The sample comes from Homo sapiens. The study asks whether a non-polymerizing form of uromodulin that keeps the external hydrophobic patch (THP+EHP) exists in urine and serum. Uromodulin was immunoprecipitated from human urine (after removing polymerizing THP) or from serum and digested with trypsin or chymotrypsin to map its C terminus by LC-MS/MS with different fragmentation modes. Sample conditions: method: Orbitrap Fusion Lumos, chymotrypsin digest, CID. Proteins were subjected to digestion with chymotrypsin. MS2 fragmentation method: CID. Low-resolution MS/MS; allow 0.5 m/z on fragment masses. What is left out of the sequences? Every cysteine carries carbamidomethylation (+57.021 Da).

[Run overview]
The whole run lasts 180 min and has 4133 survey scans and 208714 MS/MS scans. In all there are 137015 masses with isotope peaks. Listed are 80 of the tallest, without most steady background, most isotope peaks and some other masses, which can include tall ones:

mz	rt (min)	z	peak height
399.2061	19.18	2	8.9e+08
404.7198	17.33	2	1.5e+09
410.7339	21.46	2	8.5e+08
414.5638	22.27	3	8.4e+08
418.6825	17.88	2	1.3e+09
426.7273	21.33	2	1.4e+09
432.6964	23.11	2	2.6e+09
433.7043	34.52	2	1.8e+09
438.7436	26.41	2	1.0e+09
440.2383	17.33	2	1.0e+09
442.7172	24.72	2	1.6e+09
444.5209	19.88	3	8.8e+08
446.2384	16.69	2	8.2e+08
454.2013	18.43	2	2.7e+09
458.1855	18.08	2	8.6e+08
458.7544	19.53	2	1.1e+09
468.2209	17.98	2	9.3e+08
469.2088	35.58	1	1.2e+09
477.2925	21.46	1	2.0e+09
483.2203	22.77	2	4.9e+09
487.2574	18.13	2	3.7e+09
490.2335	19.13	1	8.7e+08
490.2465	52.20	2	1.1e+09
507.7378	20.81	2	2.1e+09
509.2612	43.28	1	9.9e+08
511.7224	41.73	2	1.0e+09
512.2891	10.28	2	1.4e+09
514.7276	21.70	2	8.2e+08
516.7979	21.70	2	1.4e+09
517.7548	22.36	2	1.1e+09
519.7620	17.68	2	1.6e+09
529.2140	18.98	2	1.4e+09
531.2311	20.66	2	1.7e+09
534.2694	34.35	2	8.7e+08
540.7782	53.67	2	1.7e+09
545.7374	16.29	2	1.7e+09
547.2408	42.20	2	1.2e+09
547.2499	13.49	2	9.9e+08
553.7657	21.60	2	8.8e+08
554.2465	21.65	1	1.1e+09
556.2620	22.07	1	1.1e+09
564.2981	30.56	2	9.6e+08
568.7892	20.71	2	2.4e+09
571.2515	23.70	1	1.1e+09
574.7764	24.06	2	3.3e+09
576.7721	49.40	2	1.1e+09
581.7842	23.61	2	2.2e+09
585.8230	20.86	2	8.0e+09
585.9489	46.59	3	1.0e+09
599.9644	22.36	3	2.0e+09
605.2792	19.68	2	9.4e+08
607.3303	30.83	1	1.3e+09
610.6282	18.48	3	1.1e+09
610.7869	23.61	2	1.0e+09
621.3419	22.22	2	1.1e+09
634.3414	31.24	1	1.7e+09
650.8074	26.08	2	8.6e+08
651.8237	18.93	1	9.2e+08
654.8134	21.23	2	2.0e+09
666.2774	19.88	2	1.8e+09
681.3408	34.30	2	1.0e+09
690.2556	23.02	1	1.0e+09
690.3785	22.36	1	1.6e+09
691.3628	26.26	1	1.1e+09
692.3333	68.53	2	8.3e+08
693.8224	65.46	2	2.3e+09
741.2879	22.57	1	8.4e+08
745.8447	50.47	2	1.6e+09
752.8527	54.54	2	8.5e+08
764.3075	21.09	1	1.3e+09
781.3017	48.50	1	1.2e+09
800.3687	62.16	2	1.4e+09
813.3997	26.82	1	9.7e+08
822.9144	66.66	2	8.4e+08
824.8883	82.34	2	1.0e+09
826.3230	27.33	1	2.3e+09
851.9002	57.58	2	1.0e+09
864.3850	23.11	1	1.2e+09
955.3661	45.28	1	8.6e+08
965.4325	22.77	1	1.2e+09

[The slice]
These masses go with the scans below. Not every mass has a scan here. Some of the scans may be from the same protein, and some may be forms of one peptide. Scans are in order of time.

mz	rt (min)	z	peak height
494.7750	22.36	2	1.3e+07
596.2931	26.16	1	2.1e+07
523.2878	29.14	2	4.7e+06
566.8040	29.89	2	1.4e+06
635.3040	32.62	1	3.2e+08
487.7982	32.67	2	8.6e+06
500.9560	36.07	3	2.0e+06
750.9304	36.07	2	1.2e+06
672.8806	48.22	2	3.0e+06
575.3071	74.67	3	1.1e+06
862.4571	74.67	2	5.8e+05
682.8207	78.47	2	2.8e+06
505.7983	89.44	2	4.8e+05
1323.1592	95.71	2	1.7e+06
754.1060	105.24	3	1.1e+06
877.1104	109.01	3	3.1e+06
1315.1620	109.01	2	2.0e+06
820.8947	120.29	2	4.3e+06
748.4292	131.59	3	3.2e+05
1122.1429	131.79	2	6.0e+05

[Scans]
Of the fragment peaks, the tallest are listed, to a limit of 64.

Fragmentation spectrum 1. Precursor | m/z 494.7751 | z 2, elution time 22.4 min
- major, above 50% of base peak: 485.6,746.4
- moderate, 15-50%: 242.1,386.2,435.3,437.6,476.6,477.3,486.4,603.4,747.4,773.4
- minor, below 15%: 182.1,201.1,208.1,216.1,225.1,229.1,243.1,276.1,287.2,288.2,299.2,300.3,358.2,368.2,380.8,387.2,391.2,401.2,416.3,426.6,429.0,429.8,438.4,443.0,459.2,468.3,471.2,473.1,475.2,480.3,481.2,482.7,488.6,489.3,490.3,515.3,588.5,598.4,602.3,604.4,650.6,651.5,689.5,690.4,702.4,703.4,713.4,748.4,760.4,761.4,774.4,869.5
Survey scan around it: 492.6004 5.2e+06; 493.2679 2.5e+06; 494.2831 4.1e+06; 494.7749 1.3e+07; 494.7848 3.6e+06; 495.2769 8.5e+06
Putative peptide: SQAVLVDRT
Match probability: 99%
From: 2-iminobutanoate/2-iminopropanoate deaminase (RIDA, P52758)
Ions assigned: b2 at 216.1, y2 at 276.1, b3 at 287.2, a4 at 358.2, b4-H2O at 368.2, b4 at 386.2, y3 at 391.2, b8^2+ at 435.3, parent-H2O^2+ at 485.6, y4 at 490.3, b6 at 598.4, y5 at 603.4, y5 13C at 604.4, y6 at 702.4, y6 13C at 703.4, b7 at 713.4, y7 at 773.4, y7 13C at 774.4, b8 at 869.5

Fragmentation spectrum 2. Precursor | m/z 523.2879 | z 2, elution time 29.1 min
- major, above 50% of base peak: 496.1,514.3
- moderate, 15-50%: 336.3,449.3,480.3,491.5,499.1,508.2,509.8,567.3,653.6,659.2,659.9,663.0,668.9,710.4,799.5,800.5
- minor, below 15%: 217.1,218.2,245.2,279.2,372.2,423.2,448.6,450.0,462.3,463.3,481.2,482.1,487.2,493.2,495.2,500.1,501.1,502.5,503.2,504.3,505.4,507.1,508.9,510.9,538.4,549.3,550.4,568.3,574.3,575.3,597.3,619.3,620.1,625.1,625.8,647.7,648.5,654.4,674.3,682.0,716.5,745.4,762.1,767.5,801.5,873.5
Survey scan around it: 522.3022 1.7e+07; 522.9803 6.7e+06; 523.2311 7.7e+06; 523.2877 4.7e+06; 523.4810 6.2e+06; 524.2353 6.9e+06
Putative peptide: TAKAPGAIGPY
Match probability: 99%
From: 2-iminobutanoate/2-iminopropanoate deaminase (RIDA, P52758)
Ions assigned: y2 at 279.2, y3 at 336.3, b4 at 372.2, y4 at 449.3, parent-H2O^2+ at 514.3, b7 at 597.3, y7 at 674.3, b8 at 710.4, y8 at 745.4, b9 at 767.5, y9 at 873.5

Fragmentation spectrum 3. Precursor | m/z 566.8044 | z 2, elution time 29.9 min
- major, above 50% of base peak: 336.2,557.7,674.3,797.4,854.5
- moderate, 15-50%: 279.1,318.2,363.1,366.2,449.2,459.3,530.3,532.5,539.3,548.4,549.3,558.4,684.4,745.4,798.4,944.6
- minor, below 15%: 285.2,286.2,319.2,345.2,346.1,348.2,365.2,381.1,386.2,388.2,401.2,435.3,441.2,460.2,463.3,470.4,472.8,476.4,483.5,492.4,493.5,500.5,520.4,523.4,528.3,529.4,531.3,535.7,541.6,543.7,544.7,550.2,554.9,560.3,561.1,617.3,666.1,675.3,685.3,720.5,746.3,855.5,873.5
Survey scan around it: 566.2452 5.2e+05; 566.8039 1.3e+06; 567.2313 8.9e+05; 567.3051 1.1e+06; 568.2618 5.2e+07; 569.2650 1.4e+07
Relative to scan 2, this peptide measures about 87.03 Da heavier. Recurring here: scan 2's y2, y3, y4, y7, y8 and y9. Moved by the same mass: that scan's b4 to 459.3 (b5 here), b7 to 684.4 (b8 here), b8 to 797.4 (b9 here), b9 to 854.5 (b10 here).
Putative peptide: STAKAPGAIGPY
Match probability: 99%
From: 2-iminobutanoate/2-iminopropanoate deaminase (RIDA, P52758)
Ions assigned: y2 at 279.1, y3-H2O at 318.2, y3 at 336.2, b4 at 388.2, b5-H2O at 441.2, y4 at 449.2, b5 at 459.3, b5 13C at 460.2, y10^2+ at 472.8, b11^2+ at 476.4, y5 at 520.4, y11^2+ at 523.4, a6 at 528.3, b6-NH3 at 539.3, parent-H2O^2+ at 557.7, y7 at 674.3, y7 13C at 675.3, b8 at 684.4, b8 13C at 685.3, y8 at 745.4, y8 13C at 746.3, b9 at 797.4, b9 13C at 798.4, b10 at 854.5, b10 13C at 855.5, y9 at 873.5, y10 at 944.6

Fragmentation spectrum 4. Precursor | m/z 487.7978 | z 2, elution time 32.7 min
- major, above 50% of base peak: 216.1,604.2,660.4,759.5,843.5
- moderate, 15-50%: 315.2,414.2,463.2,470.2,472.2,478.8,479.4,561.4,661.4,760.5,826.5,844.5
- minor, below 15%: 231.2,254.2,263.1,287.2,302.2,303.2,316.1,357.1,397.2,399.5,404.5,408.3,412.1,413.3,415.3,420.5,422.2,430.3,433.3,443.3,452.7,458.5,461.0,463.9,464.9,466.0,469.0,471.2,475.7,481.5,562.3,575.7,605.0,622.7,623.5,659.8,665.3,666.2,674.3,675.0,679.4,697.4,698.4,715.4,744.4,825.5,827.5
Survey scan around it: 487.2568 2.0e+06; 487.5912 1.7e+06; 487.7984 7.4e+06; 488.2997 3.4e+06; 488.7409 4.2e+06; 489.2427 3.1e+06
Putative peptide: TNVVKTTVL
Match probability: 99%
From: 2-iminobutanoate/2-iminopropanoate deaminase (RIDA, P52758)
Ions assigned: b2 at 216.1, y2 at 231.2, a3 at 287.2, b3 at 315.2, b4-NH3 at 397.2, b4 at 414.2, b8^2+ at 422.2, y4 at 433.3, parent-H2O^2+ at 478.8, y5 at 561.4, y5 13C at 562.3, y6 at 660.4, y6 13C at 661.4, b7 at 744.4, y7 at 759.5, y7 13C at 760.5, b8-H2O at 825.5, b8-NH3 at 826.5, b8-NH3 13C at 827.5, b8 at 843.5, b8 13C at 844.5

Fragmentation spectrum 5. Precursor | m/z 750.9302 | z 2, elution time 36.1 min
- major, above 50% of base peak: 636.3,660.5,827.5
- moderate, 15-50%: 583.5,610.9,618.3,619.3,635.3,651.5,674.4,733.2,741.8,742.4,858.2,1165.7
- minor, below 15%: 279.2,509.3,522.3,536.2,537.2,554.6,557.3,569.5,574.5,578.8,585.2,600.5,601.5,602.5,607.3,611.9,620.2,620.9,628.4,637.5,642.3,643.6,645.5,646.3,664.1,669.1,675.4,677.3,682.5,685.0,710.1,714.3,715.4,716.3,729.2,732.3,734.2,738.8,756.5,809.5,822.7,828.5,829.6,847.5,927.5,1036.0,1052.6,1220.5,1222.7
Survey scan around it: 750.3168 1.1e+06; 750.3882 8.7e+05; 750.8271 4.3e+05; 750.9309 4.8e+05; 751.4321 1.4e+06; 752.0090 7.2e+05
Relative to scan 3, this peptide measures about 368.25 Da heavier. The peaks in common include scan 3's y2 and y7. Moved by the same mass: that scan's b4 to 756.5 (b7 here), b5 to 827.5 (b8 here), b8 to 1052.6 (b11 here), b9 to 1165.7 (b12 here), b10 to 1222.7 (b13 here).
Putative peptide: RVISTAKAPGAIGPY
Match probability: 99%
From: 2-iminobutanoate/2-iminopropanoate deaminase (RIDA, P52758)
Ions assigned: y2 at 279.2, b5 at 557.3, b12^2+ at 583.5, a6 at 600.5, b6 at 628.4, b14-H2O^2+ at 651.5, b14^2+ at 660.5, y7 at 674.4, y7 13C at 675.4, parent-H2O^2+ at 741.8, b7 at 756.5, b8-H2O at 809.5, b8 at 827.5, b8 13C at 828.5, y10-NH3 at 927.5, b11 at 1052.6, b12 at 1165.7, b13 at 1222.7

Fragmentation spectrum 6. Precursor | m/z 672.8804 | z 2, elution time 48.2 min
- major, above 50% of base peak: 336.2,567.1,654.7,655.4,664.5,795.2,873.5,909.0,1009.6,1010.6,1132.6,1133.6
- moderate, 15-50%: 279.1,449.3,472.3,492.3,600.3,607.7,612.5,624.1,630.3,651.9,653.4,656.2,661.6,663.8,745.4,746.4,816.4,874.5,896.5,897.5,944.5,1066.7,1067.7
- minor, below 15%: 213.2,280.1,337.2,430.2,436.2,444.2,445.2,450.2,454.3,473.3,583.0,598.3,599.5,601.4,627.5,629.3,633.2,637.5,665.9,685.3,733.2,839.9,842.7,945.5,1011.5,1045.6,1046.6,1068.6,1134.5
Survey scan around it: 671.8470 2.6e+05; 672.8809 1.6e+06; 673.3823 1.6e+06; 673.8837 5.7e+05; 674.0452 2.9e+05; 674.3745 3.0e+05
Against scan 5, the neutral mass is about 156.10 Da lighter. The peaks in common include that scan's y2. Moved by the same mass: scan 5's b6 to 472.3 (b5 here), b7 to 600.3 (b6 here), b11 to 896.5 (b10 here), b12 to 1009.6 (b11 here), b13 to 1066.7 (b12 here).
Putative peptide: VISTAKAPGAIGPY
Match probability: 99%
From: 2-iminobutanoate/2-iminopropanoate deaminase (RIDA, P52758)
Ions assigned: b2 at 213.2, y2 at 279.1, y3 at 336.2, a5 at 444.2, y4 at 449.3, y4 13C at 450.2, b5-H2O at 454.3, b5 at 472.3, b5 13C at 473.3, y12^2+ at 567.1, b6 at 600.3, b6 13C at 601.4, b7-H2O at 653.4, parent-H2O^2+ at 663.8, y8 at 745.4, y9 at 873.5, y9 13C at 874.5, b10 at 896.5, y10 at 944.5, y10 13C at 945.5, b11 at 1009.6, y11 at 1045.6, b12 at 1066.7, y12 at 1132.6

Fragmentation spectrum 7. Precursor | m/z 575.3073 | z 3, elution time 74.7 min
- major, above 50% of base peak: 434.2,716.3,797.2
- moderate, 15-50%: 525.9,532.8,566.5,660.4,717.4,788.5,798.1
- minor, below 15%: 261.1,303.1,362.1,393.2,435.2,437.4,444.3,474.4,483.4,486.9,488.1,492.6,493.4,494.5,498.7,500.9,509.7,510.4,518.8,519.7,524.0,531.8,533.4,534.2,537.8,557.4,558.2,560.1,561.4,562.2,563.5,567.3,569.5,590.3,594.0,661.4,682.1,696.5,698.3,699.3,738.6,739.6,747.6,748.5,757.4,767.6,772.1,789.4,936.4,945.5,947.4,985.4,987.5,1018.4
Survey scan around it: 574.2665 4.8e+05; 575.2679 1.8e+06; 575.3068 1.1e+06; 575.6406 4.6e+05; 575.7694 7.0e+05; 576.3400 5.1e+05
Relative to scan 4, this peptide measures about 749.32 Da heavier. Recurring here: scan 4's y5 and y6. Shifted by that mass, divided by the ion's charge: that scan's b8^2+ to 797.2 (b15^2+ here).
Putative peptide: KAAGCDFTNVVKTTVL
Match probability: 99%
From: 2-iminobutanoate/2-iminopropanoate deaminase (RIDA, P52758)
Ions assigned: y8^2+ at 437.4, b9^2+ at 483.4, b10^2+ at 532.8, y5 at 561.4, y5 13C at 562.2, y6 at 660.4, y6 13C at 661.4, b14^2+ at 747.6, b15^2+ at 797.2

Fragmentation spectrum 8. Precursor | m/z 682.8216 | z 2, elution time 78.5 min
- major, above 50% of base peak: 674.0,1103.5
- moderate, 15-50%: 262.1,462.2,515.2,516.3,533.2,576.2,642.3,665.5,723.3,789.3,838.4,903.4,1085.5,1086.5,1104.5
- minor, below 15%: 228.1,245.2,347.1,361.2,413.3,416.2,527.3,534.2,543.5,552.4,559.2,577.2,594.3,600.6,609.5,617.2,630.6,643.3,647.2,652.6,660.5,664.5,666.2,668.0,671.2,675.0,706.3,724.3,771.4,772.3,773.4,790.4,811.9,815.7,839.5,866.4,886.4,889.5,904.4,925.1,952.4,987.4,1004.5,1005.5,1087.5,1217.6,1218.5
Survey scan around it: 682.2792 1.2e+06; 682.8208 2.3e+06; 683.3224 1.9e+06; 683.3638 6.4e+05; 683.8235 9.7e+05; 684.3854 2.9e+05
Putative peptide: LADINDFNTVNE
Match probability: 99%
From: 2-iminobutanoate/2-iminopropanoate deaminase (RIDA, P52758)
Ions assigned: y2-NH3 at 245.2, y2 at 262.1, y3 at 361.2, b4 at 413.3, y4 at 462.2, b5 at 527.3, y5-NH3 at 559.2, y5 at 576.2, y5 13C at 577.2, b6 at 642.3, b6 13C at 643.3, parent-H2O^2+ at 674.0, y6-NH3 at 706.3, y6 at 723.3, y6 13C at 724.3, b7-H2O at 771.4, b7-NH3 at 772.3, b7-NH3 13C at 773.4, b7 at 789.3, b7 13C at 790.4, y7 at 838.4, y7 13C at 839.5, b8-NH3 at 886.4, b8 at 903.4, b8 13C at 904.4, y8 at 952.4, b9-NH3 at 987.4, b9 at 1004.5, b9 13C at 1005.5, b10-H2O at 1085.5, b10-NH3 at 1086.5, b10-NH3 13C at 1087.5, b10 at 1103.5, b10 13C at 1104.5, b11 at 1217.6, b11 13C at 1218.5

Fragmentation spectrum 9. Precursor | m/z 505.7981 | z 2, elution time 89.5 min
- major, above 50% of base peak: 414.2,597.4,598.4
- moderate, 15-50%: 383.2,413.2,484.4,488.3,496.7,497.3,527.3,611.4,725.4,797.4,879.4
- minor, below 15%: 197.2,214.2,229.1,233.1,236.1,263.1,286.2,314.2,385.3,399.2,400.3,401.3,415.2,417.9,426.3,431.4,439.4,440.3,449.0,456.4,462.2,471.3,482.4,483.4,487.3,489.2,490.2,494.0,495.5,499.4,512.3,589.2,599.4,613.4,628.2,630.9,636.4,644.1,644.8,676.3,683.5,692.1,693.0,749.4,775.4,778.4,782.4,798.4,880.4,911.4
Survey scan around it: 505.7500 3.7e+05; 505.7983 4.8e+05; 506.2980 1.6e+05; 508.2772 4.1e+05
Putative peptide: IEAVAIQGPL
Match probability: 99%
From: 2-iminobutanoate/2-iminopropanoate deaminase (RIDA, P52758)
Ions assigned: y2 at 229.1, y3 or a3 at 286.2, b3 at 314.2, a4 at 385.3, b4 at 413.2, y4 at 414.2, y4 13C at 415.2, b5 at 484.4, parent-H2O^2+ at 496.7, y5 at 527.3, b6 at 597.4, y6 at 598.4, y6 13C at 599.4, b7 at 725.4, b8 at 782.4, b9 at 879.4, b9 13C at 880.4

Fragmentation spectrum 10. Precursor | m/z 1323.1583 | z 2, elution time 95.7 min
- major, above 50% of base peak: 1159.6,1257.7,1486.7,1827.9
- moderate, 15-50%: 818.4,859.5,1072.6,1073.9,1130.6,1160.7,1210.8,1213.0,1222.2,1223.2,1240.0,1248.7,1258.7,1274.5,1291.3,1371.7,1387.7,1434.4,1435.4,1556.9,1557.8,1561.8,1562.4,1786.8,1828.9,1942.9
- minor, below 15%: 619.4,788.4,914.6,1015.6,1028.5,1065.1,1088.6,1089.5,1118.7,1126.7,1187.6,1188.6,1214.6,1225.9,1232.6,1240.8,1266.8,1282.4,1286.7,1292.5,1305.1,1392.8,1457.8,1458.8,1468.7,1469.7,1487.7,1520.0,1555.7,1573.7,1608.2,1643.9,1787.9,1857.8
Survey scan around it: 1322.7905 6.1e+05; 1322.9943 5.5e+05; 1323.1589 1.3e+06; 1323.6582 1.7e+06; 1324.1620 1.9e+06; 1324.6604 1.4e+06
Putative peptide: ISGQIGM[+15.9949]DPSSGQLVSGGVAEEAKQAL
Match probability: 99%
From: 2-iminobutanoate/2-iminopropanoate deaminase (RIDA, P52758)
Ions assigned: y7 at 788.4, b8 at 818.4, y8 at 859.5, y19^2+ at 914.6, y10 at 1015.6, y11 at 1072.6, b11 at 1089.5, y23^2+ at 1130.6, y12 at 1159.6, y12 13C at 1160.7, b25^2+ at 1222.2, y25^2+ at 1223.2, b26^2+ or y26-H2O^2+ at 1257.7, y13 at 1258.7, y26^2+ at 1266.8, b13 at 1274.5, y14 at 1371.7, b14 at 1387.7, b15-H2O at 1468.7, b15-H2O 13C at 1469.7, b15 at 1486.7, b15 13C at 1487.7, b16-H2O at 1555.7, y16 at 1556.9, y16 13C at 1557.8, b16 at 1573.7, y17 at 1643.9, b19 at 1786.8, b19 13C at 1787.9, y19 at 1827.9, y19 13C at 1828.9, b20 at 1857.8, y20 at 1942.9

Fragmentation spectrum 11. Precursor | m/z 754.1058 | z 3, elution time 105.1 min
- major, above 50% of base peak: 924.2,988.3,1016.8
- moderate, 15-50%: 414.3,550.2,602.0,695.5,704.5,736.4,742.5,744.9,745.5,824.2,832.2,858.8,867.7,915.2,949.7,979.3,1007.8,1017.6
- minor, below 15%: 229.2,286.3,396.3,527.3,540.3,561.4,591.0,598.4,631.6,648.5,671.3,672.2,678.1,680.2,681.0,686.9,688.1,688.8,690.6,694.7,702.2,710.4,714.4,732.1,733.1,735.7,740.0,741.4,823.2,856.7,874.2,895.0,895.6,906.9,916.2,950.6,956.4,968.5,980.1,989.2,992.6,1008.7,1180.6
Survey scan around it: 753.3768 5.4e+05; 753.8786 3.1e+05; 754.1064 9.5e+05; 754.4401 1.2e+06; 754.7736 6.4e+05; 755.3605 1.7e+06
Compared with scan 9, this peptide measures about 1249.71 Da heavier. Recurring here: that scan's y2, y4, y5 and y6.
Putative peptide: QVAALPKGSRIEIEAVAIQGPL
Match probability: 90%
From: 2-iminobutanoate/2-iminopropanoate deaminase (RIDA, P52758)
Ions assigned: y2 at 229.2, y3 at 286.3, y4-H2O at 396.3, y4 at 414.3, y5 at 527.3, y6 at 598.4, b7-H2O at 690.6, b16-H2O^2+ at 823.2, b16^2+ at 832.2, b17^2+ at 867.7, b18-H2O^2+ at 915.2, b18^2+ at 924.2, b19-H2O^2+ at 979.3, b19^2+ at 988.3, y10-H2O at 992.6, b20-H2O^2+ at 1007.8, b20^2+ at 1016.8

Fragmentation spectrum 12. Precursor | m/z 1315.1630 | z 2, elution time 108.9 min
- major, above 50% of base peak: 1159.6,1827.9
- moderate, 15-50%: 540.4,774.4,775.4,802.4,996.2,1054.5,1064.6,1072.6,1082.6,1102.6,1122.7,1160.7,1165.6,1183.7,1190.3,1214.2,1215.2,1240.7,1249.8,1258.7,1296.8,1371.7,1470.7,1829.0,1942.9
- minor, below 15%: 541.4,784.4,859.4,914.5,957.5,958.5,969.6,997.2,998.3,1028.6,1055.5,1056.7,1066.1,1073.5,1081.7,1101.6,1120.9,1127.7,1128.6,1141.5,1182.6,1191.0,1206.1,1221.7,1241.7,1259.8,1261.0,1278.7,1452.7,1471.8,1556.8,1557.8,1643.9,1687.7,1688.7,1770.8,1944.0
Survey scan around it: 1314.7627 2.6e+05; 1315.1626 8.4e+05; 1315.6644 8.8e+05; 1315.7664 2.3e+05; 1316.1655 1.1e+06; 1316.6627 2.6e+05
Against scan 10, the neutral mass is about 15.99 Da lighter. Recurring here: scan 10's y11, y12, y13, y16, y17, y19, y19^2+ and y20. Shifted by that mass: that scan's b8 to 802.4, b11 to 1073.5, b15 to 1470.7, b16 to 1557.8, b19 to 1770.8.
Putative peptide: ISGQIGMDPSSGQLVSGGVAEEAKQAL
Match probability: 99%
From: 2-iminobutanoate/2-iminopropanoate deaminase (RIDA, P52758)
Ions assigned: a8 at 774.4, b8-H2O at 784.4, b8 at 802.4, y8 at 859.4, y19^2+ at 914.5, b10-NH3 at 969.6, y21-H2O^2+ at 1028.6, y11-H2O at 1054.5, y22^2+ at 1066.1, y11 at 1072.6, b11 at 1073.5, a12 at 1102.6, y23^2+ at 1122.7, y12-H2O at 1141.5, y12 at 1159.6, y12 13C at 1160.7, y25-H2O^2+ at 1206.1, b25^2+ at 1214.2, y25^2+ at 1215.2, b26^2+ or y26-H2O^2+ at 1249.8, y13 at 1258.7, y13 13C at 1259.8, b14 or y14 at 1371.7, b15-H2O at 1452.7, b15 at 1470.7, b15 13C at 1471.8, y16 at 1556.8, b16 at 1557.8, y17 at 1643.9, b19 at 1770.8, y19 at 1827.9, y19 13C at 1829.0, y20 at 1942.9, y20 13C at 1944.0

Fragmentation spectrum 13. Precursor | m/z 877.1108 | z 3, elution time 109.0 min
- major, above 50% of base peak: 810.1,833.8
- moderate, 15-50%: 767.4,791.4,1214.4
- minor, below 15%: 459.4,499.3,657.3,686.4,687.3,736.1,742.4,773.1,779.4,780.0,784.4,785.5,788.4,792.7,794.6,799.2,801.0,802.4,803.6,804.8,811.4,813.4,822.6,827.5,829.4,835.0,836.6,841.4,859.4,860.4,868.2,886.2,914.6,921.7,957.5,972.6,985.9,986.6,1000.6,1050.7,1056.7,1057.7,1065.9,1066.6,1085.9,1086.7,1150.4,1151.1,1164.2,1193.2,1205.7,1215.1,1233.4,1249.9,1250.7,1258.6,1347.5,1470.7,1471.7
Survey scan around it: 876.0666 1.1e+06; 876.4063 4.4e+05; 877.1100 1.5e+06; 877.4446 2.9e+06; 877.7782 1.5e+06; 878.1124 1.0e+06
Same neutral mass as scan 12, in a different charge state and at about the same time. The peaks in common include scan 12's b8, b15, b25^2+, y8 and y19^2+.
Putative peptide: ISGQIGMDPSSGQLVSGGVAEEAKQAL
Match probability: 99%
From: 2-iminobutanoate/2-iminopropanoate deaminase (RIDA, P52758)
Ions assigned: y4 at 459.4, b5 at 499.3, b7 at 687.3, b15^2+ at 736.1, b8-H2O at 784.4, y7 at 788.4, b8 at 802.4, b8 13C at 803.6, y17^2+ at 822.6, y8-H2O at 841.4, y8 at 859.4, y8 13C at 860.4, y19^2+ at 914.6, b10 at 986.6, b22^2+ at 1050.7, b25^2+ at 1214.4, b26^2+ or y26-H2O^2+ at 1249.9, b15 at 1470.7, b15 13C at 1471.7

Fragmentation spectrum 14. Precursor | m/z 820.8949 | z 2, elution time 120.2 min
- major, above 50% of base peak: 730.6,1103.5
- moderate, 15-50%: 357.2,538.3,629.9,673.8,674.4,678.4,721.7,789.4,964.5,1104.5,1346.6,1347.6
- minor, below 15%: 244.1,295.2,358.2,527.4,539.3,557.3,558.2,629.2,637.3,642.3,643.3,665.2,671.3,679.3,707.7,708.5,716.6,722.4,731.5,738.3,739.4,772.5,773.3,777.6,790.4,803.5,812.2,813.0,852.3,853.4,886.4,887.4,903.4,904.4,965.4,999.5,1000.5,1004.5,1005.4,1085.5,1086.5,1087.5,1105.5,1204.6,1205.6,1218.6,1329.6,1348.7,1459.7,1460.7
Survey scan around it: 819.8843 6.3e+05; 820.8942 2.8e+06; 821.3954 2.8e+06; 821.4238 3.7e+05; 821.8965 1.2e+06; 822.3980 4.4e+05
Compared with scan 8, this peptide measures about 276.15 Da heavier. Recurring here: scan 8's b5, b6, b7, b8, b9 and b10. Shifted by that mass: that scan's y2 to 538.3 (y4 here), y3 to 637.3 (y5 here), y4 to 738.3 (y6 here), y5 to 852.3 (y7 here), y6 to 999.5 (y8 here).
Putative peptide: LADINDFNTVNEIY
Match probability: 99%
From: 2-iminobutanoate/2-iminopropanoate deaminase (RIDA, P52758)
Ions assigned: y2 at 295.2, b5 at 527.4, y4 at 538.3, y4 13C at 539.3, y5 at 637.3, b6 at 642.3, b6 13C at 643.3, y6 at 738.3, y6 13C at 739.4, b7-NH3 at 772.5, b7 at 789.4, b7 13C at 790.4, parent-H2O^2+ at 812.2, y7 at 852.3, b8-NH3 at 886.4, b8-NH3 13C at 887.4, b8 at 903.4, b8 13C at 904.4, y8 at 999.5, b9 at 1004.5, b10-H2O at 1085.5, b10-NH3 at 1086.5, b10-NH3 13C at 1087.5, b10 at 1103.5, b10 13C at 1104.5, b12-NH3 at 1329.6, b12 at 1346.6, b12 13C at 1347.6, b13 at 1459.7, b13 13C at 1460.7

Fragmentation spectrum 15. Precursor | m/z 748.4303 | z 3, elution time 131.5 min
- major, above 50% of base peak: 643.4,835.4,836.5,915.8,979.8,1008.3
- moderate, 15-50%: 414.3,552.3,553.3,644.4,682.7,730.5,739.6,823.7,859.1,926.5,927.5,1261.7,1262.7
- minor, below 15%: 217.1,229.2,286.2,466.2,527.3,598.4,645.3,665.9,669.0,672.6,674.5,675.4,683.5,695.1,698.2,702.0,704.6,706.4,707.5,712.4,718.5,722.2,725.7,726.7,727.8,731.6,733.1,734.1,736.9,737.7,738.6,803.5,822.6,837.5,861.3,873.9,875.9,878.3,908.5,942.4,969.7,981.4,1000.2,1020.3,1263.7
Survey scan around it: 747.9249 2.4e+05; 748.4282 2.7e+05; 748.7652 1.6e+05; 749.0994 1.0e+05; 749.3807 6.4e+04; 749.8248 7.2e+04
Compared with scan 11, the neutral mass is about 17.03 Da lighter. Shared peaks include scan 11's y2, y3, y4, y5 and y6. Moved by the same mass, divided by the ion's charge: scan 11's b16^2+ to 823.7, b17^2+ to 859.1, b18^2+ to 915.8, b19^2+ to 979.8, b20^2+ to 1008.3.
Putative peptide: [-17.0265]-QVAALPKGSRIEIEAVAIQGPL
Match probability: 90%
From: 2-iminobutanoate/2-iminopropanoate deaminase (RIDA, P52758)
Ions assigned: y2 at 229.2, y3 at 286.2, y4 at 414.3, b5 at 466.2, y5 at 527.3, y6 at 598.4, b20^3+ or y20-H2O^3+ at 672.6, b8-H2O at 730.5, b8-H2O 13C at 731.6, b14^2+ at 738.6, y14-H2O^2+ at 739.6, b16^2+ at 823.7, b9 at 835.4, b17^2+ at 859.1, b18^2+ at 915.8, b19^2+ at 979.8, b20^2+ at 1008.3

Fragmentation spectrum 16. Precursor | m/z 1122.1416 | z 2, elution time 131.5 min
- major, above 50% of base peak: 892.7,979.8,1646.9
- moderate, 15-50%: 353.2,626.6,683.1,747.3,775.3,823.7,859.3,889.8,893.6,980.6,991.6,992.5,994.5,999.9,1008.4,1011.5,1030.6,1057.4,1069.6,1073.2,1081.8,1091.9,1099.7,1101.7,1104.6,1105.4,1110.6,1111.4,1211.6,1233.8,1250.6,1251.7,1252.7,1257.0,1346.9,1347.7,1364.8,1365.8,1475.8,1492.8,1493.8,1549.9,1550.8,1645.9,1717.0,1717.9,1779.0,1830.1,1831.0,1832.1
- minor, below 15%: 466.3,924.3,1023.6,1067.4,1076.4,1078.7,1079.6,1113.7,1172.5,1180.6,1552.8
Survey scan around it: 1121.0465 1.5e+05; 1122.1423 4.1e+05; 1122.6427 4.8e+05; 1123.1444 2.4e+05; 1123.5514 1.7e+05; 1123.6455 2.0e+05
The same neutral mass as scan 15, at another charge and at about the same time. Shared peaks include that scan's b5, b16^2+, b17^2+ and b19^2+.
Putative peptide: [-17.0265]-QVAALPKGSRIEIEAVAIQGPL
Match probability: 99%
From: 2-iminobutanoate/2-iminopropanoate deaminase (RIDA, P52758)
Ions assigned: b4 at 353.2, b5 at 466.3, b16^2+ at 823.7, b17^2+ at 859.3, y17^2+ at 889.8, b19^2+ at 979.8, b10 at 991.6, b20^2+ or y20-H2O^2+ at 1008.4, b11 at 1104.6, b11 13C at 1105.4, b12 at 1233.8, y12 at 1252.7, b13 at 1346.9, b13 13C at 1347.7, b14 at 1475.8, y15 at 1552.8, b16 at 1645.9, b17 at 1717.0, b17 13C at 1717.9, b18 at 1830.1

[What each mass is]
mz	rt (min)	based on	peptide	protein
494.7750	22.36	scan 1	SQAVLVDRT	RIDA
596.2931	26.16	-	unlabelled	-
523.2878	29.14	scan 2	TAKAPGAIGPY	RIDA
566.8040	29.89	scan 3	STAKAPGAIGPY	RIDA
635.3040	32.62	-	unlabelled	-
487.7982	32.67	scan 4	TNVVKTTVL	RIDA
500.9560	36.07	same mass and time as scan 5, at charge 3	RVISTAKAPGAIGPY	RIDA
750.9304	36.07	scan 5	RVISTAKAPGAIGPY	RIDA
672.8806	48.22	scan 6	VISTAKAPGAIGPY	RIDA
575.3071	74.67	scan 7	KAAGCDFTNVVKTTVL	RIDA
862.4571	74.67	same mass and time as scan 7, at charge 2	KAAGCDFTNVVKTTVL	RIDA
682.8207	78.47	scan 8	LADINDFNTVNE	RIDA
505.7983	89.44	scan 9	IEAVAIQGPL	RIDA
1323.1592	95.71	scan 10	ISGQIGM[+15.9949]DPSSGQLVSGGVAEEAKQAL	RIDA
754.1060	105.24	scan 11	QVAALPKGSRIEIEAVAIQGPL	RIDA
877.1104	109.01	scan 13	ISGQIGMDPSSGQLVSGGVAEEAKQAL	RIDA
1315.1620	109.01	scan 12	ISGQIGMDPSSGQLVSGGVAEEAKQAL	RIDA
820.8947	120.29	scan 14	LADINDFNTVNEIY	RIDA
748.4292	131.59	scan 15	[-17.0265]-QVAALPKGSRIEIEAVAIQGPL	RIDA
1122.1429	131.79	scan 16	[-17.0265]-QVAALPKGSRIEIEAVAIQGPL	RIDA

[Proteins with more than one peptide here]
- Scans 1, 2, 3, 4, 5, 6, 7, 8, 9, 10, 11, 12, 13, 14, 15 and 16: 12 peptides of 2-iminobutanoate/2-iminopropanoate deaminase (RIDA, P52758). These scans cover residues 7-30, 33-59, 67-96 and 111-132 of its 137 residues.